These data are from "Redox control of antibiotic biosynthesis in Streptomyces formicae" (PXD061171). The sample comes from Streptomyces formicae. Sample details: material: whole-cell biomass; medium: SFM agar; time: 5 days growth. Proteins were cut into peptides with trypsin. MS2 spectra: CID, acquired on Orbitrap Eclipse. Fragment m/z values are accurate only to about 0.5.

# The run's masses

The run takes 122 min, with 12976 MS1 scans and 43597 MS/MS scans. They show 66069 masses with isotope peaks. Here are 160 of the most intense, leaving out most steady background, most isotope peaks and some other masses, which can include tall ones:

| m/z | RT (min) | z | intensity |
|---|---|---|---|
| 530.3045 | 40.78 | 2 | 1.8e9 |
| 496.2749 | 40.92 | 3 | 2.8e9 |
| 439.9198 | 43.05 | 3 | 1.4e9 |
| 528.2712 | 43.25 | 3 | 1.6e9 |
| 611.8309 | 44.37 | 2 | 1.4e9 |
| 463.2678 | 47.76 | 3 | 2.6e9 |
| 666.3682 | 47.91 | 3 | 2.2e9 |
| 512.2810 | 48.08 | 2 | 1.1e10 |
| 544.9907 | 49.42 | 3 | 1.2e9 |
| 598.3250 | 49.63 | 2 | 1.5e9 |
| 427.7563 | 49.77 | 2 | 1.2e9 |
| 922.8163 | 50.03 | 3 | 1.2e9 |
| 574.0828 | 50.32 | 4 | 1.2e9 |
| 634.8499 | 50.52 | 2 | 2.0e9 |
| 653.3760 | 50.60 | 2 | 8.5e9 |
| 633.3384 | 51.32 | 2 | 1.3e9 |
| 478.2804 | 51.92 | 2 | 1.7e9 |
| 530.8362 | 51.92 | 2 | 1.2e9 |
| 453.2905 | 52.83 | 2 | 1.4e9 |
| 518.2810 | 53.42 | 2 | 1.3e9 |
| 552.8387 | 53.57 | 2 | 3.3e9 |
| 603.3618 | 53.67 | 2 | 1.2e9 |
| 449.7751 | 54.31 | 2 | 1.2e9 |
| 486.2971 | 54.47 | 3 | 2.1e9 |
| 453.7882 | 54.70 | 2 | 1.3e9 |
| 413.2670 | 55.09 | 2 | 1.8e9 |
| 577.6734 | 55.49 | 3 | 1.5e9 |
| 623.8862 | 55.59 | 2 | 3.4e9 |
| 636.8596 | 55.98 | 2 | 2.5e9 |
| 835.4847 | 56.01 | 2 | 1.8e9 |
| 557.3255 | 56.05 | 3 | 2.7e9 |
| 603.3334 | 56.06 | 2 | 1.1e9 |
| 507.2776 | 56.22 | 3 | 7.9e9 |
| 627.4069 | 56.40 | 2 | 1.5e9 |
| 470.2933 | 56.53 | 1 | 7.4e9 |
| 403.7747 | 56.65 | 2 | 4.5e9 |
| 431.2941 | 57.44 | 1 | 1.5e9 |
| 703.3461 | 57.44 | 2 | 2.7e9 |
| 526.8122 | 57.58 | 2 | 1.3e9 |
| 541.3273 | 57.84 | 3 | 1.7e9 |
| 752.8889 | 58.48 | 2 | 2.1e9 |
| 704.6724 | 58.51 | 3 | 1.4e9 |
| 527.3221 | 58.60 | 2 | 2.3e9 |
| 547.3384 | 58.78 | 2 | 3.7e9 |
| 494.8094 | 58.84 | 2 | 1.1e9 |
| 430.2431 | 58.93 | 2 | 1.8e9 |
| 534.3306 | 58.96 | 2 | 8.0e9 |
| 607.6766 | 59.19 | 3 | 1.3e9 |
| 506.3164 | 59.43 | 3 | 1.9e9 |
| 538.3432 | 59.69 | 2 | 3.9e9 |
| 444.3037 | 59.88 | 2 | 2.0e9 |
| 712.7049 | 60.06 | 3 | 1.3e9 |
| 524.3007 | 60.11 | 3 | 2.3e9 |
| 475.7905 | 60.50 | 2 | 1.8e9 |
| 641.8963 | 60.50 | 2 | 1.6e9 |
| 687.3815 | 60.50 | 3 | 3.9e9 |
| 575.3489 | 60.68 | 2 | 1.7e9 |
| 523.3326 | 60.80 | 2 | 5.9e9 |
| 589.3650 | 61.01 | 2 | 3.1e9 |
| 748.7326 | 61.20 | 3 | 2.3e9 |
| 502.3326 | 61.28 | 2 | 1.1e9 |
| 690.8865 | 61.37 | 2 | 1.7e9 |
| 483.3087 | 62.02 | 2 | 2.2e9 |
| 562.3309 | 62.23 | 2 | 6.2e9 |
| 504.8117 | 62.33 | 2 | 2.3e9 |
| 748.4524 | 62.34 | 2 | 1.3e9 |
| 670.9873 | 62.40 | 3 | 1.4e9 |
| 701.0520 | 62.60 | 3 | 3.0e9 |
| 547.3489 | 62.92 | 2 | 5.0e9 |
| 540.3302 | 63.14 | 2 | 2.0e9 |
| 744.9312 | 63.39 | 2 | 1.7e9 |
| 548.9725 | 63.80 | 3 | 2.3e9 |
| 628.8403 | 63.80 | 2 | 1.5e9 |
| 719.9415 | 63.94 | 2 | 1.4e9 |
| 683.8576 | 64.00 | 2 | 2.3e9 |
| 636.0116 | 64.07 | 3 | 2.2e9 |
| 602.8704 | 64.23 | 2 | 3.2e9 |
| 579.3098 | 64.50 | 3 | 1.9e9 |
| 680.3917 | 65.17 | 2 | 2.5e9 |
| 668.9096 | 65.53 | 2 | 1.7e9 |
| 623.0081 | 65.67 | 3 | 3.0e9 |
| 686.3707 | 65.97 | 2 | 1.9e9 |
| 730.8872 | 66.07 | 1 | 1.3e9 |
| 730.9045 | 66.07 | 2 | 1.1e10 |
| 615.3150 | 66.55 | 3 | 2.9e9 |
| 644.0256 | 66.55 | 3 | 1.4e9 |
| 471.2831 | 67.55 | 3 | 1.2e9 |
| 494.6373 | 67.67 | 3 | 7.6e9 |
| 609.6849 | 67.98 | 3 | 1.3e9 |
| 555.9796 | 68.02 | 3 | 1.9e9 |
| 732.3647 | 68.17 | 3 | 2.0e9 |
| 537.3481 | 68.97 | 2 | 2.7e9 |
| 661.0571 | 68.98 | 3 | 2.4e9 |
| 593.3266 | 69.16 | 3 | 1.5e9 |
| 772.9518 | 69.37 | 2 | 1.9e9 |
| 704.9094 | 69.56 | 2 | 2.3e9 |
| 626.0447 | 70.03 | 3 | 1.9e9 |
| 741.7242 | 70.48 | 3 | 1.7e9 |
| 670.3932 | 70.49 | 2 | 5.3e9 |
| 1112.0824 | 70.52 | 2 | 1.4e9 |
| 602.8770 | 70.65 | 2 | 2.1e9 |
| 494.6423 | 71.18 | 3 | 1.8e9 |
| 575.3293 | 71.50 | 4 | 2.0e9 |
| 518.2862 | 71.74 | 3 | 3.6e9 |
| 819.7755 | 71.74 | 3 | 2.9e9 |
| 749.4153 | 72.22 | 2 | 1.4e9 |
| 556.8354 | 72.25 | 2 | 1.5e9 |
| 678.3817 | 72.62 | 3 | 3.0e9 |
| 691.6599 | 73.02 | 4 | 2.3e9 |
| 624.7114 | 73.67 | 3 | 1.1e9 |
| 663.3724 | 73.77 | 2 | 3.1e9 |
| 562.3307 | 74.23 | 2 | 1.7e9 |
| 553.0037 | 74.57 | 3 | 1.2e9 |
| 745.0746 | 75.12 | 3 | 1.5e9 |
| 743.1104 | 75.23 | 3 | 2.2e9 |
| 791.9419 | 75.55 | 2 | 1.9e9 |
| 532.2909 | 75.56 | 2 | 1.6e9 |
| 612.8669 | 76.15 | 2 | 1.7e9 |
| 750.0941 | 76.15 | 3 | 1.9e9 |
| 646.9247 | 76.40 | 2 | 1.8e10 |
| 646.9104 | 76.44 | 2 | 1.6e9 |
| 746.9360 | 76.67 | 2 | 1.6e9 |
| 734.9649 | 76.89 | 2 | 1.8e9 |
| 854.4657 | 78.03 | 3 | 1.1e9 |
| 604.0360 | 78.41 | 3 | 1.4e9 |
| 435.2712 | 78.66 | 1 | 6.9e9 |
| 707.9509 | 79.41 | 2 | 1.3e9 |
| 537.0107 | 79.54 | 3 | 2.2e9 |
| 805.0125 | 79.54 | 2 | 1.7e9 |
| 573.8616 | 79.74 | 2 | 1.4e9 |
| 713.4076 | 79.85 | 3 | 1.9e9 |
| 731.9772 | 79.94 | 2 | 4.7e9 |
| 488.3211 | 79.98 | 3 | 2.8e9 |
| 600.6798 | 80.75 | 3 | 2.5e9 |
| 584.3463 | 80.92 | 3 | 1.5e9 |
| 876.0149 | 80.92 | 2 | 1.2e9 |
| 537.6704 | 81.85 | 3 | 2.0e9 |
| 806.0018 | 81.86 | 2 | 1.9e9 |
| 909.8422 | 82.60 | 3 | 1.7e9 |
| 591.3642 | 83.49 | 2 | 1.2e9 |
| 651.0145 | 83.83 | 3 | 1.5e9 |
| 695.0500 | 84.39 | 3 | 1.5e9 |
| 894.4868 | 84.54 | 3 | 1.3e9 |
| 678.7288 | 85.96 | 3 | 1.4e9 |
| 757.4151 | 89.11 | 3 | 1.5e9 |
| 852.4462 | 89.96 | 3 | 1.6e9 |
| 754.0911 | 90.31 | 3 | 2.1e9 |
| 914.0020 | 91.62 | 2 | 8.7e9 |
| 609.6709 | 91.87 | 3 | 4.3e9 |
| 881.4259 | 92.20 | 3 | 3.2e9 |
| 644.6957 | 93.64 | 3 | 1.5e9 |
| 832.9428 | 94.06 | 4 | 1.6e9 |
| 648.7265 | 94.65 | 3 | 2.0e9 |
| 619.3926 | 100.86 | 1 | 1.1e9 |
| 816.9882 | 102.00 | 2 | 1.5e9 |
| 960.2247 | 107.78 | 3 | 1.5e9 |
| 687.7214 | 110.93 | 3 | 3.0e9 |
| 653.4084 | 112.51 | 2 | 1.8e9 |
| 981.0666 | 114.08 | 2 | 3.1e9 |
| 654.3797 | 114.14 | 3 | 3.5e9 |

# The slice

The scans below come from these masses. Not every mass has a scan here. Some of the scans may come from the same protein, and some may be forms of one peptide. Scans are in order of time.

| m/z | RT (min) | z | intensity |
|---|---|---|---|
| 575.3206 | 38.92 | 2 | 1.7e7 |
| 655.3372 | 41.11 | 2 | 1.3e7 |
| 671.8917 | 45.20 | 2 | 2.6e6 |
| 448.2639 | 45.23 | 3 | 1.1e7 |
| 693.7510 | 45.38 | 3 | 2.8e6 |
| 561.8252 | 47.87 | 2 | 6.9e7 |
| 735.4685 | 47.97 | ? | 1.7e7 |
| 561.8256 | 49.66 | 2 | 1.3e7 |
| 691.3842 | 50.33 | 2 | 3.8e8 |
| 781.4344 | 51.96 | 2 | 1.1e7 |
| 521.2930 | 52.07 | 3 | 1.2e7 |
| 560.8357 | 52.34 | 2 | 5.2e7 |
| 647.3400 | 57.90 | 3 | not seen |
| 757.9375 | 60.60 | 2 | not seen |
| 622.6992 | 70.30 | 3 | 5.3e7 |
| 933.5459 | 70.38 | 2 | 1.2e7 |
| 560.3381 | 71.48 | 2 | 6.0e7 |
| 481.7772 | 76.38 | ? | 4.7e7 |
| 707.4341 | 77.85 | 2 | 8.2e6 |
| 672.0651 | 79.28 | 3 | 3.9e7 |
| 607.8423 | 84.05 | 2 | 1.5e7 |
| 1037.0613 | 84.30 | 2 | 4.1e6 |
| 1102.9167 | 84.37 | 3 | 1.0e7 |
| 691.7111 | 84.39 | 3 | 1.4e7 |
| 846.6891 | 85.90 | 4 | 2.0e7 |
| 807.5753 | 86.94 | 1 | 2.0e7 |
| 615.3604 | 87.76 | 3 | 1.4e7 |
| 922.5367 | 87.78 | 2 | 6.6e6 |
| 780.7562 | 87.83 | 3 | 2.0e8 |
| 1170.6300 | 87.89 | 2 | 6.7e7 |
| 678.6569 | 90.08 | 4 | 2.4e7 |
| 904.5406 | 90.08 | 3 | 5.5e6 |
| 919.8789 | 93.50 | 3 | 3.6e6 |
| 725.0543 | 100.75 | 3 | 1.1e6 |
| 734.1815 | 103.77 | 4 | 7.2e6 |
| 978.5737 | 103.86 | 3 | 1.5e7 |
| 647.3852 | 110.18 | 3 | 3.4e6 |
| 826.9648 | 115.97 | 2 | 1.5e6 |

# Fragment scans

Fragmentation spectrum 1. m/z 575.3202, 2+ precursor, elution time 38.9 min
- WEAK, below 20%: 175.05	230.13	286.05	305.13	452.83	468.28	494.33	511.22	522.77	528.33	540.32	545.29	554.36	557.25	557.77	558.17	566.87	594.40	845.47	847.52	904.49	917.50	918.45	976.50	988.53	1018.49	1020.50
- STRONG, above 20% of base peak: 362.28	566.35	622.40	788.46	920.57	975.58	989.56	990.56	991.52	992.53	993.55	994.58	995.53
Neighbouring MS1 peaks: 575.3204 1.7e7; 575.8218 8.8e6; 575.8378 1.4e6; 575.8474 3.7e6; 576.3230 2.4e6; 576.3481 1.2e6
Candidate: (+304.21)-GPYPQGAR (0.99)
Source protein: Uncharacterized protein (KY5_5915, A0A291QHL0)
Annotated peaks:
175.05  y1
362.28  b1
511.22  y5-NH3
528.33  y5
566.35  precursor-H2O(2+)
594.40  a3
622.40  b3
788.46  y7
847.52  b5
904.49  b6
975.58  b7
976.50  b7 M+1

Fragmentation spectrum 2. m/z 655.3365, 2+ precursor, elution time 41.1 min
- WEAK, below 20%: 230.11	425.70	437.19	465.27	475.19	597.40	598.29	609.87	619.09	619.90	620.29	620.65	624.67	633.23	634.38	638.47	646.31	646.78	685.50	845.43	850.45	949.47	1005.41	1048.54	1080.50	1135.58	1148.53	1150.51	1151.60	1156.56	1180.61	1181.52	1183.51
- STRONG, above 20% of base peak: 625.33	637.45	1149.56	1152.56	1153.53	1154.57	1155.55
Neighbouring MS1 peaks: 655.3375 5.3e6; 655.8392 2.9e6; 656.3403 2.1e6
Candidate: (+304.21)-C(+57.02)C(+57.02)PQVVSR (0.99)
Source protein: RecD-like DNA helicase YrrC (KY5_1504, A0A291Q4J5)
Annotated peaks:
437.19  a1
465.27  b1
597.40  a2
625.33  b2
646.31  precursor-H2O(2+)
685.50  y6
845.43  y7
850.45  b4
949.47  b5
1048.54  b6
1135.58  b7

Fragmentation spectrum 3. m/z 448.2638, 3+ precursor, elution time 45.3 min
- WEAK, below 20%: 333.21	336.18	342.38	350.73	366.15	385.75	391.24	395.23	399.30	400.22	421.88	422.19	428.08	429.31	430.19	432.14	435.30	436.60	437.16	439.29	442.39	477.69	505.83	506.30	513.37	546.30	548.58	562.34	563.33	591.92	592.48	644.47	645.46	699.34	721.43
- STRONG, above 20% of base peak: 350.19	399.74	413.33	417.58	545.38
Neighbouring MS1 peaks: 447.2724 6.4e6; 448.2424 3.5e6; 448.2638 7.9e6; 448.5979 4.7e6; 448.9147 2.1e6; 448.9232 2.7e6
Candidate: (+304.21)-GAEHVVLASR (0.90)
Source protein: Malonyl CoA-acyl carrier protein transacylase (KY5_7337, A0A291QLM9)
Annotated peaks:
333.21  y3
350.19  b4(2+)
399.74  b5(2+)
429.31  y4-NH3
505.83  b7(2+)
545.38  y5
546.30  y5 M+1
562.34  b3
563.33  b3 M+1
644.47  y6
645.46  y6 M+1
699.34  b4

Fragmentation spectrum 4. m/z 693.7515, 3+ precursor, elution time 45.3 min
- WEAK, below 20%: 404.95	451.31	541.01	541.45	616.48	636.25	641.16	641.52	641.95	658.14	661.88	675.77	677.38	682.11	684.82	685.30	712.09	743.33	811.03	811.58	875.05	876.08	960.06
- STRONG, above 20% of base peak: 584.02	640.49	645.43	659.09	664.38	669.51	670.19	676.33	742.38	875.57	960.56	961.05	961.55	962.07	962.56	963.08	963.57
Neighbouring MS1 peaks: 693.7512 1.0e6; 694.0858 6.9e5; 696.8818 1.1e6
Candidate: (+304.21)-K(+304.21)APK(+304.21)PGEQPSGA (0.50)
Source protein: Putative membrane protein (KY5_2077c, A0A291Q6H9), if the peptide is right
Annotated peaks:
404.95  b2(2+)
584.02  b8(3+)
636.25  y10(2+)
645.43  y7 or b10(3+)
664.38  b11(3+)
669.51  b4(2+)
742.38  y8
743.33  y8 M+1
811.03  b7(2+)
875.05  b8(2+)

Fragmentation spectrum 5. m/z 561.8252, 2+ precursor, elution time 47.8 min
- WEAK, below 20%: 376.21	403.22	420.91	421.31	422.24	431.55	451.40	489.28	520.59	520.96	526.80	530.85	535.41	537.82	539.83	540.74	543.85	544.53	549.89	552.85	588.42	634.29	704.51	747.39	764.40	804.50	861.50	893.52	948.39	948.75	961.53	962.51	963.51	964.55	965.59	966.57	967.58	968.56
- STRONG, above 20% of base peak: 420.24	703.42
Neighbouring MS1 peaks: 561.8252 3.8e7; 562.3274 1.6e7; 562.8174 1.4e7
Candidate: (+304.21)-ALVDTGSR (0.99)
Source protein: Transcription termination factor Rho (rho, A0A291QGB5)
Annotated peaks:
376.21  b1
420.24  y4
489.28  b2
552.85  precursor-H2O(2+)
588.42  b3
634.29  y6
703.42  b4
704.51  b4 M+1
747.39  y7
804.50  b5
861.50  b6
948.39  b7

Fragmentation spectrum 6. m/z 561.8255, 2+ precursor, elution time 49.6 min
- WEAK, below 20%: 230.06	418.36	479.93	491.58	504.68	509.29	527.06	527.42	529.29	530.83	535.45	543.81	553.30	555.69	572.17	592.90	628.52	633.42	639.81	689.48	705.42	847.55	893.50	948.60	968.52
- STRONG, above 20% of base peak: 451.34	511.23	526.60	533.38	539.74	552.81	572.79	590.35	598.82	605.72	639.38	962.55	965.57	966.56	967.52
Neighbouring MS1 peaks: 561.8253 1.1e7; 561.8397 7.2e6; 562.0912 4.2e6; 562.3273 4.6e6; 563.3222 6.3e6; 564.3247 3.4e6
Candidate: (+304.21)-LDGVSATR (0.95); (+304.21)-GEVVASTR (0.05)
Source protein: DNA-binding response regulator, LuxR family (KY5_5495c, A0A291QGD4)
Annotated peaks, taking the likeliest candidate:
418.36  b1
533.38  y5 or b2
552.81  precursor-H2O(2+)
590.35  y6 or b3
689.48  b4
705.42  y7
847.55  b6
948.60  b7

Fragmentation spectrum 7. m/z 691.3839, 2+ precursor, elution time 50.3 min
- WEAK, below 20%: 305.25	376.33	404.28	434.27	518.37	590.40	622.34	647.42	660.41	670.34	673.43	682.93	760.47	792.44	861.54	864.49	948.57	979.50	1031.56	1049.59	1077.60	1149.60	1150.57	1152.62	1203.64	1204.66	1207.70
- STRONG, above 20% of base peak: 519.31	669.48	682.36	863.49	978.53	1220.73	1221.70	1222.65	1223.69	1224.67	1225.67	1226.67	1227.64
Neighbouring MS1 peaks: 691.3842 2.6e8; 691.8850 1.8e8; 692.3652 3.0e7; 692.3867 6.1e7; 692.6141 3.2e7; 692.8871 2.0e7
Candidate: (+304.21)-VDAGLTSTGTR (0.99)
Source protein: Lipoprotein (KY5_4663c, A0A291QDA6)
Annotated peaks:
376.33  a1
404.28  b1
434.27  y4
519.31  b2
590.40  b3
622.34  y6
647.42  b4
682.36  precursor-H2O(2+)
760.47  b5
792.44  y8
861.54  b6
863.49  y9
864.49  y9 M+1
948.57  b7
978.53  y10
979.50  y10 M+1
1031.56  b8-H2O
1049.59  b8
1207.70  b10

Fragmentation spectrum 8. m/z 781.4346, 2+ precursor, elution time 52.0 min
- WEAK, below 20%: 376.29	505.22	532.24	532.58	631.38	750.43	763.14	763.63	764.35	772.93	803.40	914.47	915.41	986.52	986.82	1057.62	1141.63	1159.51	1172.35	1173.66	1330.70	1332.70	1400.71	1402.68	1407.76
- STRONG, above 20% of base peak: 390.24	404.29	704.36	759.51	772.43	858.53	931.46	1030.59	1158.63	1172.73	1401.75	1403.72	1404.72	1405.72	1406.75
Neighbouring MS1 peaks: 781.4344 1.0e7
Candidate: (+304.21)-VQVQVGAADGTGR (0.99)
Source protein: Malonyl CoA-acyl carrier protein transacylase (KY5_7337, A0A291QLM9)
Annotated peaks:
376.29  a1
390.24  y4
404.29  b1
505.22  y5
532.24  b2
631.38  b3
704.36  y8
759.51  b4
772.43  precursor-H2O(2+)
803.40  y9
858.53  b5
914.47  y10-NH3
931.46  y10
986.52  b7
1030.59  y11
1057.62  b8
1141.63  y12-NH3
1158.63  y12
1159.51  y12 M+1
1172.73  b9
1173.66  b9 M+1
1330.70  b11

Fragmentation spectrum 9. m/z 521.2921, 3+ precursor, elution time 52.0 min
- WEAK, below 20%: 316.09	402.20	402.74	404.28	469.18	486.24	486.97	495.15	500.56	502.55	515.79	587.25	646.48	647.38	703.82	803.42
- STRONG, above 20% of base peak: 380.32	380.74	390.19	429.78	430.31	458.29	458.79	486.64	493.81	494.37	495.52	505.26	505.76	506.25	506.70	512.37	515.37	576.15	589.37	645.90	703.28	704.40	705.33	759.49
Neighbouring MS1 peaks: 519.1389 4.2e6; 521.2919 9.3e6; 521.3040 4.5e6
The same neutral mass as scan 8, in a different charge state and at about the same time. Recurring here: that scan's b1, b4, y4, y5, y8 and y9.
Candidate: (+304.21)-VQVQVGAADGTGR (0.99)
Source protein: Malonyl CoA-acyl carrier protein transacylase (KY5_7337, A0A291QLM9)
Annotated peaks:
390.19  y4
402.20  y9(2+)
404.28  b1
458.29  b6(2+)
493.81  b7(2+)
505.26  y5
515.79  y11(2+)
647.38  y7
704.40  y8
705.33  y8 M+1
759.49  b4
803.42  y9

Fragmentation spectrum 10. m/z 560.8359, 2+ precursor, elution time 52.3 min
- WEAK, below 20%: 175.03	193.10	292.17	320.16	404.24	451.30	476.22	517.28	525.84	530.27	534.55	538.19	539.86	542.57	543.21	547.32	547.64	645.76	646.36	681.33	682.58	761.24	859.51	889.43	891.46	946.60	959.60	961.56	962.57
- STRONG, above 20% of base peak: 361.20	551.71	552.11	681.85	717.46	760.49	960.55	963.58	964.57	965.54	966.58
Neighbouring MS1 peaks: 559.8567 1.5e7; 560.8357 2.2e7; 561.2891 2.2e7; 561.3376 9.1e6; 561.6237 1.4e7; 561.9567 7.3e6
Candidate: (+304.21)-VIQDVSR (0.55); (+304.21)-VLGADSVR (0.45)
Source protein: Sec-independent protein translocase protein TatB (tatB, A0A291QFQ5), if the peptide is right
Annotated peaks, taking the likeliest candidate:
175.03  y1
361.20  y3
404.24  b1
476.22  y4
517.28  b2
551.71  precursor-H2O(2+)
717.46  y6
760.49  b4
859.51  b5
946.60  b6

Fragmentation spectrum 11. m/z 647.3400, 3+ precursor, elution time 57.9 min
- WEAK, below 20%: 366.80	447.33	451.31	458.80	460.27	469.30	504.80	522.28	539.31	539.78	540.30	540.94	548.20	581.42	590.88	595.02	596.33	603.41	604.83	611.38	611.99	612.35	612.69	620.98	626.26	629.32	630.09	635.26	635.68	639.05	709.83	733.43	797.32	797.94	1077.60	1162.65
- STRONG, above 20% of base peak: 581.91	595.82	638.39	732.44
Candidate: (+304.21)-TTGNTSAASIPLAM(+15.99)ER (0.90)
Source protein: Beta-ketoacyl-[acyl-carrier-protein] synthase III (fabH, A0A291Q7T2)
Annotated peaks:
366.80  y6(2+)
451.31  y3
504.80  b8(2+)
522.28  y4
539.31  b9-H2O(2+)
581.42  y11(2+)
595.82  b10-H2O(2+)
604.83  b10(2+)
635.26  y5
732.44  y6
733.43  y6 M+1
1077.60  b9-H2O

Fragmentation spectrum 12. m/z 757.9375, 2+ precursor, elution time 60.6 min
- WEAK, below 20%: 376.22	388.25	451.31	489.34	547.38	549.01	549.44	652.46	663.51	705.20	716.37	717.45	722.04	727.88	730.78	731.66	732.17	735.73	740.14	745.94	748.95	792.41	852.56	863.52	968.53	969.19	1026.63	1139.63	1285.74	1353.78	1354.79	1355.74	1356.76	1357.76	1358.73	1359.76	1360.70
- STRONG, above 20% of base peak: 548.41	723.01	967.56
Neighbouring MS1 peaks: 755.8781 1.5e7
Candidate: (+304.21)-ALYAEDPK(+304.21) (0.99)
Source protein: Putative membrane protein (KY5_2077c, A0A291Q6H9)
Annotated peaks:
376.22  b1
451.31  y1
489.34  b2
548.41  y2
652.46  b3
663.51  y3
748.95  precursor-H2O(2+)
852.56  b5
863.52  y5
967.56  b6
968.53  b6 M+1
1026.63  y6
1139.63  y7

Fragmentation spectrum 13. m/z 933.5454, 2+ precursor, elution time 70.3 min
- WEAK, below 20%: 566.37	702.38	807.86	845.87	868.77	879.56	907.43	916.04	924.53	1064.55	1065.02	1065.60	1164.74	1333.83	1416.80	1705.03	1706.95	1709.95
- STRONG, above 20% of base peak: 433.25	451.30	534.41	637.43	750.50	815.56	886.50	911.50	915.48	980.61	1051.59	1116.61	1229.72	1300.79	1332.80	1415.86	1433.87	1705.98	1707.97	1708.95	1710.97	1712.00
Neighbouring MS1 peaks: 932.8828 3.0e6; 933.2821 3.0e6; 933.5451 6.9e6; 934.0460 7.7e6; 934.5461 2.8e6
Candidate: (+304.21)-QTPAIATEIADK(+304.21) (0.99)
Source protein: Beta-ketoacyl-[acyl-carrier-protein] synthase III (fabH, A0A291Q7T2)
Annotated peaks:
433.25  b1
451.30  y1
534.41  b2
566.37  y2
637.43  y3
702.38  b4
750.50  y4
815.56  b5
879.56  y5
886.50  b6
924.53  precursor-H2O(2+)
980.61  y6
1051.59  y7
1116.61  b8
1164.74  y8
1229.72  b9
1300.79  b10
1332.80  y10
1333.83  y10 M+1
1415.86  b11
1433.87  y11

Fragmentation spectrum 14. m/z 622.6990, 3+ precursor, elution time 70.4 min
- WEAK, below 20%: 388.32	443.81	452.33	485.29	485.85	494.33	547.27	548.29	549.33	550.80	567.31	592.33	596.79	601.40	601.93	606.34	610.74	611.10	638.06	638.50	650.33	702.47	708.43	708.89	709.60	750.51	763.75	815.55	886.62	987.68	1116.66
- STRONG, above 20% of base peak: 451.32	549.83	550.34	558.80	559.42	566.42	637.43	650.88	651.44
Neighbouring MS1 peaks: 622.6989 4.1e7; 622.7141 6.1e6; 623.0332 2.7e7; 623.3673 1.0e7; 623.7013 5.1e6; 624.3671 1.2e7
Same neutral mass as scan 13, at another charge and at about the same time. Shared peaks include that scan's b4, b5, b6, b8, y1, y2, y3 and y4.
Candidate: (+304.21)-QTPAIATEIADK(+304.21) (0.99)
Source protein: Beta-ketoacyl-[acyl-carrier-protein] synthase III (fabH, A0A291Q7T2)
Annotated peaks:
443.81  b6(2+)
451.32  y1
452.33  y1 M+1
485.29  b7-H2O(2+)
494.33  b7(2+)
548.29  y2-H2O
549.83  b8-H2O(2+)
558.80  b8(2+)
566.42  y2
567.31  y2 M+1
606.34  b9-H2O(2+)
637.43  y3
650.88  b10(2+)
702.47  b4
708.43  b11(2+) or y11-H2O(2+)
750.51  y4
815.55  b5
886.62  b6
987.68  b7
1116.66  b8

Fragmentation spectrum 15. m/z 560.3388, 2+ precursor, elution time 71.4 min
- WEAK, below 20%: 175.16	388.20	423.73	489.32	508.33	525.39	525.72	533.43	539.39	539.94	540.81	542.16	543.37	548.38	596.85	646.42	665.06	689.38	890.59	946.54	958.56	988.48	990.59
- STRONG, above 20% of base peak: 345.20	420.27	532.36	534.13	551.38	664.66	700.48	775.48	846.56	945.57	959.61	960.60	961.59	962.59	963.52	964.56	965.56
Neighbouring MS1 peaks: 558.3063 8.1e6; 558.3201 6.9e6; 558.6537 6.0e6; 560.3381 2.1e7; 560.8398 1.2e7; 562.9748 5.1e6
Candidate: (+304.21)-DLLEAVR (0.98)
Source protein: DNA-binding response regulator, LuxR family (KY5_5495c, A0A291QGD4)
Annotated peaks:
175.16  y1
345.20  y3
420.27  b1
551.38  precursor-H2O(2+)
646.42  b3
700.48  y6
775.48  b4
846.56  b5
945.57  b6
946.54  b6 M+1

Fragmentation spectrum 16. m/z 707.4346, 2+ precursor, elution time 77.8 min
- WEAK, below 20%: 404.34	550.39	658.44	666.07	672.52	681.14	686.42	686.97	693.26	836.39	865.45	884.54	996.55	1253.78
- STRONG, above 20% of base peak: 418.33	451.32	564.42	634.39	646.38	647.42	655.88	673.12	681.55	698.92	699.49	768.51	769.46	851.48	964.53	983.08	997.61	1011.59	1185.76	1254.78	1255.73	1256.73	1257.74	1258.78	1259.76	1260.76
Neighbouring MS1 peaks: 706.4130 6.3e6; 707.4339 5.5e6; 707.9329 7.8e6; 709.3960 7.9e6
Candidate: (+304.21)-IIDSMVK(+304.21) (0.90)
Source protein: Beta-ketoacyl-[acyl-carrier-protein] synthase III (fabH, A0A291Q7T2)
Annotated peaks:
418.33  b1
451.32  y1
550.39  y2
646.38  b3
681.55  y3
698.92  precursor-H2O(2+)
768.51  y4
865.45  y5-H2O
996.55  y6

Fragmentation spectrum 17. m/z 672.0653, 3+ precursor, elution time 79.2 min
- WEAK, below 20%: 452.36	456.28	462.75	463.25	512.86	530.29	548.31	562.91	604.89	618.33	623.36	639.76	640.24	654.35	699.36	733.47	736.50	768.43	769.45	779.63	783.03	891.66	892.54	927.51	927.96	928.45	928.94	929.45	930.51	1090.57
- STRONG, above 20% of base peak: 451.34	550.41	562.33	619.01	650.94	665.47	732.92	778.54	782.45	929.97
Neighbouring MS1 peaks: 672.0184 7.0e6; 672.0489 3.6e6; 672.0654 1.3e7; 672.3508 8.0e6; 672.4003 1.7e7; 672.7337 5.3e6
Candidate: (+304.21)-EHQPDLVILDVK(+304.21) (0.99)
Source protein: Transcriptional regulatory protein PdtaR (KY5_1969c, A0A291Q683)
Annotated peaks:
451.34  y1
452.36  y1 M+1
456.28  b5(2+)
512.86  b6(2+)
550.41  y2
562.33  b7(2+)
619.01  b8(2+)
665.47  y3
699.36  b3
732.92  b10(2+)
768.43  a4
778.54  y4
779.63  y4 M+1
891.66  y5
892.54  y5 M+1

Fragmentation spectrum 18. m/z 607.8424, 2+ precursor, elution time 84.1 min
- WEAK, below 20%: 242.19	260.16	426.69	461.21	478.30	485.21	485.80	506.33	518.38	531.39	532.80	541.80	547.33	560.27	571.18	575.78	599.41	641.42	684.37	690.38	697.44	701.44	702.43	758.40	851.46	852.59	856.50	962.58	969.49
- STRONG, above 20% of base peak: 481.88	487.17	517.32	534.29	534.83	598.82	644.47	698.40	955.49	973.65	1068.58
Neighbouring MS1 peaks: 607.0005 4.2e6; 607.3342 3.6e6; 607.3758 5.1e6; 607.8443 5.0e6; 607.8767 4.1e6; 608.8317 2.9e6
Candidate: (+304.21)-LLIGGGM(+15.99)AY (0.90)
Source protein: Phosphoglycerate kinase (pgk, A0A291Q5S5)
Annotated peaks:
531.39  b2
571.18  y6
598.82  precursor-H2O(2+)
644.47  b3
684.37  y7
701.44  b4
758.40  b5
962.58  b7

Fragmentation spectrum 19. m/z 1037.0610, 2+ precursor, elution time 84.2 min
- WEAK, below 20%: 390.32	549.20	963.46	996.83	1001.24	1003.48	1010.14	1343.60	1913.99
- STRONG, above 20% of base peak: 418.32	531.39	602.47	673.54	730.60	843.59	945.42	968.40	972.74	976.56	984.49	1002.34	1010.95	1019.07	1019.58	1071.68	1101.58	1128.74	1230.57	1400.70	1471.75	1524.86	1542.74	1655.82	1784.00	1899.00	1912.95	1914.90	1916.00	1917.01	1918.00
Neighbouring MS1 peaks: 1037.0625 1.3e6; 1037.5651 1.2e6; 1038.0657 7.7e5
Candidate: (+304.21)-LLAAGIEVGPVAESGDDR (0.99)
Source protein: DNA primase/polymerase bifunctional N-terminal domain-containing protein (KY5_2278c, A0A291Q703)
Annotated peaks:
390.32  a1
418.32  b1
531.39  b2
549.20  y5
602.47  b3
673.54  b4
730.60  b5
843.59  b6
945.42  y9
972.74  b7
1002.34  y10
1003.48  y10 M+1
1071.68  b8
1101.58  y11
1128.74  b9
1230.57  y12
1343.60  y13
1400.70  y14
1471.75  y15
1524.86  b13
1542.74  y16
1655.82  y17
1784.00  b16
1899.00  b17

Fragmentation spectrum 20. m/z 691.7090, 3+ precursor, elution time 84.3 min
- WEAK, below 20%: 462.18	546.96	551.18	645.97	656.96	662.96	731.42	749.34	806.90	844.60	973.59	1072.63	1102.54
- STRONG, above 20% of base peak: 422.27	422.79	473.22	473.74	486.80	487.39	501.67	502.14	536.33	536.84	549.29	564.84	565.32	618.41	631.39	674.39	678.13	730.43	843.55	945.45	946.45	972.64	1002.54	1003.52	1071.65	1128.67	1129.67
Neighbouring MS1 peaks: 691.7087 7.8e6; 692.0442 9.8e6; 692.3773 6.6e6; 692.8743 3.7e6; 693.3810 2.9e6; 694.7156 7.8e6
The same neutral mass as scan 19, at another charge and at about the same time. Shared peaks include that scan's b5, b6, b7, b8, b9, y5, y9 and y10.
Candidate: (+304.21)-LLAAGIEVGPVAESGDDR (0.99)
Source protein: DNA primase/polymerase bifunctional N-terminal domain-containing protein (KY5_2278c, A0A291Q703)
Annotated peaks:
462.18  y4
473.22  y9(2+)
502.14  y10(2+)
549.29  y5
551.18  y11(2+)
564.84  b9(2+)
662.96  b11(2+)
678.13  y6
730.43  b5
731.42  b5 M+1
749.34  y7
806.90  b14(2+)
843.55  b6
844.60  b6 M+1
945.45  y9
946.45  y9 M+1
972.64  b7
973.59  b7 M+1
1002.54  y10
1003.52  y10 M+1
1071.65  b8
1072.63  b8 M+1
1128.67  b9
1129.67  b9 M+1

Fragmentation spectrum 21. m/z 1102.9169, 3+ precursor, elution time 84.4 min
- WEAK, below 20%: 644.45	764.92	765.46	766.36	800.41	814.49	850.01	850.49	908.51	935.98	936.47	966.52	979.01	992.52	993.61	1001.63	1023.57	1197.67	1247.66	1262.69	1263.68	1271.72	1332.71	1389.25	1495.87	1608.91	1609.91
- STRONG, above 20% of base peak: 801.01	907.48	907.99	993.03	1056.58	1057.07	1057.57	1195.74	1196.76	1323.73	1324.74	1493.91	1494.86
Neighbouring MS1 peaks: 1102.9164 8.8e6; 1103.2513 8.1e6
Candidate: (+304.21)-FAQDTVGPAAHEAVDGLQPGQVAVIENLR (0.99)
Source protein: Phosphoglycerate kinase (pgk, A0A291Q5S5)
Annotated peaks:
644.45  y5
764.92  b12(2+)
766.36  b4
800.41  b13(2+)
814.49  y7
850.01  b14(2+)
907.48  b15(2+)
935.98  b16(2+)
966.52  b6
992.52  b17(2+)
1023.57  b7
1056.58  b18(2+)
1195.74  y11
1196.76  y11 M+1
1262.69  b10
1263.68  b10 M+1
1323.73  y12
1324.74  y12 M+1
1493.91  y14
1494.86  y14 M+1
1608.91  y15
1609.91  y15 M+1

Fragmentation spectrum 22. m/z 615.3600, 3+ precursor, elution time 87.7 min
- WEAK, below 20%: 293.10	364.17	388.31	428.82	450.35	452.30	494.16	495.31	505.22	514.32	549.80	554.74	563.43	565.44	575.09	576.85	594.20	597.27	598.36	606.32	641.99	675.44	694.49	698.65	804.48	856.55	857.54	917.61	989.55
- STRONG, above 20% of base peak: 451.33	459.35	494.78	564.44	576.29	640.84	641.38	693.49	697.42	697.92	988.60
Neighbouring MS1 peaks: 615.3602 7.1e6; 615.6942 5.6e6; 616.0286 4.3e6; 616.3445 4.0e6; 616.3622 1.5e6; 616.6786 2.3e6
Candidate: (+304.21)-ALDAELAYELK(+304.21) (0.99)
Source protein: Uncharacterized protein (KY5_5915, A0A291QHL0)
Annotated peaks:
428.82  y4(2+)
450.35  b6-H2O(2+)
451.33  y1
452.30  y1 M+1
459.35  b6(2+)
494.78  b7(2+)
564.44  y2
565.44  y2 M+1
576.29  b8(2+) or a3
640.84  b9(2+)
693.49  y3
694.49  y3 M+1
697.42  b10(2+)
804.48  b5
856.55  y4
857.54  y4 M+1
917.61  b6
988.60  b7
989.55  b7 M+1

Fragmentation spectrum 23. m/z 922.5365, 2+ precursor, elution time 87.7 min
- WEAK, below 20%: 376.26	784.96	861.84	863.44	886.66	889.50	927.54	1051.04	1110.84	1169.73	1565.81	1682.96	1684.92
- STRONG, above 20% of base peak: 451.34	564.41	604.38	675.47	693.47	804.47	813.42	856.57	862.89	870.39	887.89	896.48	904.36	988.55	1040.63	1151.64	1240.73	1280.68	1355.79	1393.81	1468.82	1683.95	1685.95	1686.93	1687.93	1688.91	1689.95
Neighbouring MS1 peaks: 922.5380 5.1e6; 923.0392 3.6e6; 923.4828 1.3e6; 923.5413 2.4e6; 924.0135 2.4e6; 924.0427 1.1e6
Same neutral mass as scan 22, in a different charge state and at about the same time. The peaks in common include scan 22's b5, b7, y1, y2, y3 and y4.
Candidate: (+304.21)-ALDAELAYELK(+304.21) (0.99)
Source protein: Uncharacterized protein (KY5_5915, A0A291QHL0)
Annotated peaks:
376.26  b1
451.34  y1
564.41  y2
604.38  b3
675.47  b4 or y3-H2O
693.47  y3
804.47  b5
856.57  y4
889.50  a6
927.54  y5
988.55  b7
1040.63  y6
1151.64  b8
1169.73  y7
1240.73  y8
1280.68  b9
1355.79  y9
1393.81  b10
1468.82  y10

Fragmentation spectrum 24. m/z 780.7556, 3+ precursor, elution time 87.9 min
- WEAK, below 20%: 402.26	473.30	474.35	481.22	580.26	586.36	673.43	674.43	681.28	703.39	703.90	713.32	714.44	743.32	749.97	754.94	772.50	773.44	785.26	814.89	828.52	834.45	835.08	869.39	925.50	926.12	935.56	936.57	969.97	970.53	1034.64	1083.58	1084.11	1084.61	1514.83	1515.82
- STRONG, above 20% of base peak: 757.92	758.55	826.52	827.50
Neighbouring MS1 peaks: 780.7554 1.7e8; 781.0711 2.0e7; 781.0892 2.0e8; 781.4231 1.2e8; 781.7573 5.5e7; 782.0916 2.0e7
Candidate: (+304.21)-TSGYLPGPNDVYVSLAQVR (0.99)
Source protein: Transcription termination factor Rho (rho, A0A291QGB5)
Annotated peaks:
402.26  y3
473.30  y4
474.35  y4 M+1
586.36  y5
673.43  y6
674.43  y6 M+1
703.39  b11(2+)
713.32  b4
714.44  b4 M+1
757.92  y14(2+)
772.50  y7
773.44  y7 M+1
826.52  b5
827.50  b5 M+1
834.45  b13(2+)
925.50  b15-H2O(2+)
935.56  y8
936.57  y8 M+1
969.97  b16(2+)
1034.64  y9
1083.58  b18(2+)
1514.83  y14

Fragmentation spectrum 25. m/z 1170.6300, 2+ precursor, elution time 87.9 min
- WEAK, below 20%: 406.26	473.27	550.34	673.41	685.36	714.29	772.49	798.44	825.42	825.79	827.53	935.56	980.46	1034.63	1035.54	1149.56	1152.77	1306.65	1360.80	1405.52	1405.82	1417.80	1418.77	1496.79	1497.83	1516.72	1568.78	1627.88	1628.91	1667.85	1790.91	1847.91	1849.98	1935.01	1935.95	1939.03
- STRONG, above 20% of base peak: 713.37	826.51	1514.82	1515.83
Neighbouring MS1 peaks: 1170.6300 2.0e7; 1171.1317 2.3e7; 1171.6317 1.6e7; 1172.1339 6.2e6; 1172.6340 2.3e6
The same neutral mass as scan 24, at another charge and at about the same time. Recurring here: that scan's b4, b5, y4, y6, y7, y8, y9 and y14.
Candidate: (+304.21)-TSGYLPGPNDVYVSLAQVR (0.99)
Source protein: Transcription termination factor Rho (rho, A0A291QGB5)
Annotated peaks:
406.26  b1
473.27  y4
550.34  b3
673.41  y6
685.36  a4
713.37  b4
714.29  b4 M+1
772.49  y7
798.44  a5
826.51  b5
827.53  b5 M+1
935.56  y8
980.46  b7
1034.63  y9
1035.54  y9 M+1
1306.65  b10
1360.80  y12
1405.82  b11
1417.80  y13
1418.77  y13 M+1
1496.79  y14-H2O
1497.83  y14-NH3
1514.82  y14
1515.83  y14 M+1
1568.78  b12
1627.88  y15
1628.91  y15 M+1
1667.85  b13
1847.91  y17
1849.98  b15-H2O
1935.01  y18
1935.95  y18 M+1
1939.03  b16

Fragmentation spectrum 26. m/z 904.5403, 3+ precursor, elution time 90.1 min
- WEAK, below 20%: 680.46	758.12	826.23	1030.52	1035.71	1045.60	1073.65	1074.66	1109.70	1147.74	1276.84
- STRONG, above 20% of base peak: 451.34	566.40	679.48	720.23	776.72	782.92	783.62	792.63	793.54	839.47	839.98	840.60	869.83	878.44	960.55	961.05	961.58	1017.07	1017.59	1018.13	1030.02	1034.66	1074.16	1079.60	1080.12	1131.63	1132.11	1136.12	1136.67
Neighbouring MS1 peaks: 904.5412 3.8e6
Candidate: (+304.21)-RVLHALDQQQAIELLLDK(+304.21) (0.90)
Source protein: Transcription termination factor Rho (rho, A0A291QGB5)
Annotated peaks:
451.34  y1
566.40  y2
679.48  y3
680.46  y3 M+1
782.92  b11(2+)
792.63  y4
793.54  y4 M+1
839.98  b12(2+)
961.05  b14(2+)
1017.59  b15(2+)
1034.66  y6
1035.71  y6 M+1
1073.65  b16(2+)
1109.70  b7
1131.63  b17(2+)
1147.74  y7

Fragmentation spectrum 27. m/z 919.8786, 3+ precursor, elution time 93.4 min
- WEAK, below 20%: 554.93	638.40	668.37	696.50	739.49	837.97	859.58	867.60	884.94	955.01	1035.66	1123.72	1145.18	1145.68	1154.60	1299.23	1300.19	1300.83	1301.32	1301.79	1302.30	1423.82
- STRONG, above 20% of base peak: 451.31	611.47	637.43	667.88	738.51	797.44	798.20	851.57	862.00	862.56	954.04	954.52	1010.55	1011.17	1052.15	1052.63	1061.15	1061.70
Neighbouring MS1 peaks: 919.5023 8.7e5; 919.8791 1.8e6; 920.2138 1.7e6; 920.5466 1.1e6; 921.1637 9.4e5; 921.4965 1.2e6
Candidate: (+304.21)-K(+304.21)EEILLGSDELAITWK(+304.21) (0.99)
Source protein: Transcription termination factor Rho (rho, A0A291QGB5)
Annotated peaks:
451.31  y1
554.93  b4(2+)
611.47  b5(2+)
637.43  y2
638.40  y2 M+1
667.88  b6(2+)
696.50  b7(2+)
738.51  y3
739.49  y3 M+1
797.44  b9(2+)
851.57  y4
862.00  b10(2+)
954.04  b12(2+)
1010.55  b13(2+)
1035.66  y6
1052.15  b14-H2O(2+)
1061.15  b14(2+)
1145.18  b15-H2O(2+)
1154.60  b15(2+)
1423.82  y10

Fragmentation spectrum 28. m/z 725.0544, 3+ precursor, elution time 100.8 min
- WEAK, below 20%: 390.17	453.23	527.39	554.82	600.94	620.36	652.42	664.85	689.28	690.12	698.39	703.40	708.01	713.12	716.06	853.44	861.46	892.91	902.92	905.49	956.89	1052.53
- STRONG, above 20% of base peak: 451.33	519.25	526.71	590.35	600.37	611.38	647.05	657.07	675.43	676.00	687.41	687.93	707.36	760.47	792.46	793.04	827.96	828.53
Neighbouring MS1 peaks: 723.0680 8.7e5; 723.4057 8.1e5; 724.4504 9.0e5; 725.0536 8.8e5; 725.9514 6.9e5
Candidate: (+304.21)-SEGVEVFFLTGLAESQR (0.99)
Source protein: Putative secreted protein (KY5_1800c, A0A291Q5K5)
Annotated peaks:
390.17  y3
519.25  y4
590.35  y5
600.37  b8(2+)
657.07  b9(2+)
698.39  b10-H2O(2+)
703.40  y6
707.36  b10(2+)
760.47  y7
792.46  b12(2+)
827.96  b13(2+)
861.46  y8
905.49  b6
1052.53  b7

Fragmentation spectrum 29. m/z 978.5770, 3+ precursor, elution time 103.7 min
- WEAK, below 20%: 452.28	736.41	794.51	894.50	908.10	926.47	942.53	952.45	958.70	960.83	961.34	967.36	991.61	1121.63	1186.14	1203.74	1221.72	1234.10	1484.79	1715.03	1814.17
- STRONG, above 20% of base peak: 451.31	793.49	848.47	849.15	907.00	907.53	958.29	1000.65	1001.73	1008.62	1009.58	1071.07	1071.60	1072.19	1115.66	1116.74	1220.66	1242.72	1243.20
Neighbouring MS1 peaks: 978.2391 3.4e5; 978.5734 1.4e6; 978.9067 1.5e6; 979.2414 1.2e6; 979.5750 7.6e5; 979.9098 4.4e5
Candidate: (+304.21)-LVEAGLIDPSLTTVVLNTGDGLK(+304.21) (0.90)
Source protein: Threonine synthase (KY5_3672c, A0A291QA70)
Annotated peaks:
451.31  y1
452.28  y1 M+1
736.41  y4
793.49  y5
794.51  y5 M+1
848.47  b14-H2O(2+)
894.50  y6
907.53  b15(2+)
958.70  y16-H2O(2+)
967.36  y16(2+)
991.61  y7-NH3
1000.65  b7
1001.73  b7 M+1
1008.62  y7
1071.60  b18(2+)
1115.66  b8
1116.74  b8 M+1
1121.63  y8
1186.14  b21(2+)
1203.74  y9-NH3
1220.66  y9
1221.72  y9 M+1

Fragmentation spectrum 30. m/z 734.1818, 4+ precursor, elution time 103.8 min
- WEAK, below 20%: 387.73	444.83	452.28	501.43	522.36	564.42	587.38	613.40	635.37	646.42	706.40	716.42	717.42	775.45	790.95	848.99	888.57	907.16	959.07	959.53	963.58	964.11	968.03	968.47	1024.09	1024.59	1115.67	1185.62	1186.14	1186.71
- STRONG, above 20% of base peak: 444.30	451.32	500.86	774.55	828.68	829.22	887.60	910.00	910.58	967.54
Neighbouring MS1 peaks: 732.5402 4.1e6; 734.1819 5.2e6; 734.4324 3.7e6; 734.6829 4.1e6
The same neutral mass as scan 29, at another charge and at about the same time. Recurring here: that scan's b8, b15(2+), b21(2+), y1 and y16(2+).
Candidate: (+304.21)-LVEAGLIDPSLTTVVLNTGDGLK(+304.21) (0.90)
Source protein: Threonine synthase (KY5_3672c, A0A291QA70)
Annotated peaks:
387.73  b5(2+)
451.32  y1
452.28  y1 M+1
500.86  b7(2+)
564.42  y2
646.42  b3
774.55  b5
887.60  b6
888.57  b6 M+1
907.16  b15(2+)
910.00  y15(2+)
963.58  b16(2+)
967.54  y16(2+)
1024.09  y17(2+)
1115.67  b8
1186.14  b21(2+)

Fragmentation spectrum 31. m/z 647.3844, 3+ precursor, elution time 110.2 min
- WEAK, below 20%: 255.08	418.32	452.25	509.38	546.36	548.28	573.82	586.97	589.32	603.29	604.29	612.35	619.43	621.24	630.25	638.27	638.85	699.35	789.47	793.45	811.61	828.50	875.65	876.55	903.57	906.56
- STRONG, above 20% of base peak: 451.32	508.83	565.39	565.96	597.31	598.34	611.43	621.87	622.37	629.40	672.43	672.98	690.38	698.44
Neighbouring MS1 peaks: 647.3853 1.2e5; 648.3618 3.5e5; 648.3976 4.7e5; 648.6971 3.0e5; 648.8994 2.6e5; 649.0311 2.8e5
Candidate: (+304.21)-VGDLVDILLTPPVER (0.90)
Source protein: Uncharacterized protein (KY5_1145c, A0A291Q3R7)
Annotated peaks:
508.83  b7(2+)
548.28  a3
565.39  b8(2+)
597.31  y5
598.34  y5 M+1
621.87  b9(2+)
672.43  b10(2+)
698.44  y6
699.35  y6 M+1
811.61  y7
875.65  a6
903.57  b6

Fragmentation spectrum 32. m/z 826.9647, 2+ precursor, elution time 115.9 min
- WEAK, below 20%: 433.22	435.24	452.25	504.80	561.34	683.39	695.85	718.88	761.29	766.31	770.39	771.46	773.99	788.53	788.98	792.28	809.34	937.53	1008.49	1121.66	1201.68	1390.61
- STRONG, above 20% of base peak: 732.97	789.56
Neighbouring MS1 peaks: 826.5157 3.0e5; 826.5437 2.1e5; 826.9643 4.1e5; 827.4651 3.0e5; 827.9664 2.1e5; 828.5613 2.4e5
Candidate: (+304.21)-FPVFAAALDEVLG (0.90)
Source protein: Malonyl CoA-acyl carrier protein transacylase (KY5_7337, A0A291QLM9)
Annotated peaks:
452.25  b1
683.39  b10(2+)
937.53  b6
1121.66  b8
1201.68  y12

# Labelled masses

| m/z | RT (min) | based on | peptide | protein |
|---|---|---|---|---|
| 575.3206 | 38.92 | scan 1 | (+304.21)-GPYPQGAR | Uncharacterized protein (A0A291QHL0) |
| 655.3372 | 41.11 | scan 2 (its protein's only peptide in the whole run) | (+304.21)-C(+57.02)C(+57.02)PQVVSR | RecD-like DNA helicase YrrC (A0A291Q4J5) (rests on one peptide) |
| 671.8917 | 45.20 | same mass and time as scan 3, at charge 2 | (+304.21)-GAEHVVLASR | Malonyl CoA-acyl carrier protein transacylase (A0A291QLM9) |
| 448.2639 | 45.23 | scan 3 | (+304.21)-GAEHVVLASR | Malonyl CoA-acyl carrier protein transacylase (A0A291QLM9) |
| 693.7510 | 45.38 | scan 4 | (+304.21)-K(+304.21)APK(+304.21)PGEQPSGA (only a guess) | Putative membrane protein (A0A291Q6H9), if the peptide is right |
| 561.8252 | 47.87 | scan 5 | (+304.21)-ALVDTGSR | rho |
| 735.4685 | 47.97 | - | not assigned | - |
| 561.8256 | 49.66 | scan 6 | (+304.21)-LDGVSATR | DNA-binding response regulator, LuxR family (A0A291QGD4) |
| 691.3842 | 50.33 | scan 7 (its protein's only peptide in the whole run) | (+304.21)-VDAGLTSTGTR | Lipoprotein (A0A291QDA6) (rests on one peptide) |
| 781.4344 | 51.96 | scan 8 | (+304.21)-VQVQVGAADGTGR | Malonyl CoA-acyl carrier protein transacylase (A0A291QLM9) |
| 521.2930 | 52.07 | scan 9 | (+304.21)-VQVQVGAADGTGR | Malonyl CoA-acyl carrier protein transacylase (A0A291QLM9) |
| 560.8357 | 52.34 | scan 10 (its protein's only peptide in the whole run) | (+304.21)-VIQDVSR (uncertain) | tatB, if the peptide is right (rests on one peptide) |
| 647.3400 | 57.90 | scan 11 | (+304.21)-TTGNTSAASIPLAM(+15.99)ER | fabH |
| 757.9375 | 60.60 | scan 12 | (+304.21)-ALYAEDPK(+304.21) | Putative membrane protein (A0A291Q6H9) |
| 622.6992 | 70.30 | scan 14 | (+304.21)-QTPAIATEIADK(+304.21) | fabH |
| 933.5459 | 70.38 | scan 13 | (+304.21)-QTPAIATEIADK(+304.21) | fabH |
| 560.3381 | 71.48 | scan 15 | (+304.21)-DLLEAVR | DNA-binding response regulator, LuxR family (A0A291QGD4) |
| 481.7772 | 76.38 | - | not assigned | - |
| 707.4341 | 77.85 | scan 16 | (+304.21)-IIDSMVK(+304.21) | fabH |
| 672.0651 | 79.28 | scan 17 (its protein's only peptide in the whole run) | (+304.21)-EHQPDLVILDVK(+304.21) | Transcriptional regulatory protein PdtaR (A0A291Q683) (rests on one peptide) |
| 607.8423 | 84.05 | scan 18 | (+304.21)-LLIGGGM(+15.99)AY | pgk |
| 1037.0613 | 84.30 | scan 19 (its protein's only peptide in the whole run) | (+304.21)-LLAAGIEVGPVAESGDDR | DNA primase/polymerase bifunctional N-terminal domain-containing protein (A0A291Q703) (rests on one peptide) |
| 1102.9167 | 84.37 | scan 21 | (+304.21)-FAQDTVGPAAHEAVDGLQPGQVAVIENLR | pgk |
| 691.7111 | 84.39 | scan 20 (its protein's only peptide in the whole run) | (+304.21)-LLAAGIEVGPVAESGDDR | DNA primase/polymerase bifunctional N-terminal domain-containing protein (A0A291Q703) (rests on one peptide) |
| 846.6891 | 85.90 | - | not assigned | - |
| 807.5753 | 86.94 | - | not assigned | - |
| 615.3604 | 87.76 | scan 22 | (+304.21)-ALDAELAYELK(+304.21) | Uncharacterized protein (A0A291QHL0) |
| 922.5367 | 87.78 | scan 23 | (+304.21)-ALDAELAYELK(+304.21) | Uncharacterized protein (A0A291QHL0) |
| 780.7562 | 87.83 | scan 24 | (+304.21)-TSGYLPGPNDVYVSLAQVR | rho |
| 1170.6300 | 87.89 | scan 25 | (+304.21)-TSGYLPGPNDVYVSLAQVR | rho |
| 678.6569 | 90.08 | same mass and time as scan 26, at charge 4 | (+304.21)-RVLHALDQQQAIELLLDK(+304.21) | rho |
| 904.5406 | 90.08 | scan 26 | (+304.21)-RVLHALDQQQAIELLLDK(+304.21) | rho |
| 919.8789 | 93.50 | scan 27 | (+304.21)-K(+304.21)EEILLGSDELAITWK(+304.21) | rho |
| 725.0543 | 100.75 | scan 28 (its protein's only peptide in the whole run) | (+304.21)-SEGVEVFFLTGLAESQR | Putative secreted protein (A0A291Q5K5) (rests on one peptide) |
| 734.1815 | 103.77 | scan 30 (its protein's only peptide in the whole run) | (+304.21)-LVEAGLIDPSLTTVVLNTGDGLK(+304.21) | Threonine synthase (A0A291QA70) (rests on one peptide) |
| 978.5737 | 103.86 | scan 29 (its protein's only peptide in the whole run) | (+304.21)-LVEAGLIDPSLTTVVLNTGDGLK(+304.21) | Threonine synthase (A0A291QA70) (rests on one peptide) |
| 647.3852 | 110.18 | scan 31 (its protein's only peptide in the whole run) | (+304.21)-VGDLVDILLTPPVER | Uncharacterized protein (A0A291Q3R7) (rests on one peptide) |
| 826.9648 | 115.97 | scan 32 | (+304.21)-FPVFAAALDEVLG | Malonyl CoA-acyl carrier protein transacylase (A0A291QLM9) |

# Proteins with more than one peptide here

- Scans 1, 22 and 23: 2 peptides of Uncharacterized protein (KY5_5915, A0A291QHL0). These scans cover residues 60-67 and 193-203 of its 243 residues.
- Scans 3, 8, 9 and 32: 3 peptides of Malonyl CoA-acyl carrier protein transacylase (KY5_7337, A0A291QLM9). These scans cover residues 597-609, 1211-1220 and 4245-4257 of its 6718 residues.
- Scans 5, 24, 25, 26 and 27: 4 peptides of Transcription termination factor Rho (rho, A0A291QGB5). These scans cover residues 319-337, 569-576, 617-632 and 635-652 of its 678 residues.
- Scans 6 and 15: 2 peptides of DNA-binding response regulator, LuxR family (KY5_5495c, A0A291QGD4). These scans cover residues 60-67 and 109-115 of its 216 residues.
- Scans 11, 13, 14 and 16: 3 peptides of Beta-ketoacyl-[acyl-carrier-protein] synthase III (fabH, A0A291Q7T2). These scans cover residues 96-107, 264-270 and 286-301 of its 333 residues.
- Scans 18 and 21: 2 peptides of Phosphoglycerate kinase (pgk, A0A291Q5S5). These scans cover residues 91-119 and 220-228 of its 403 residues.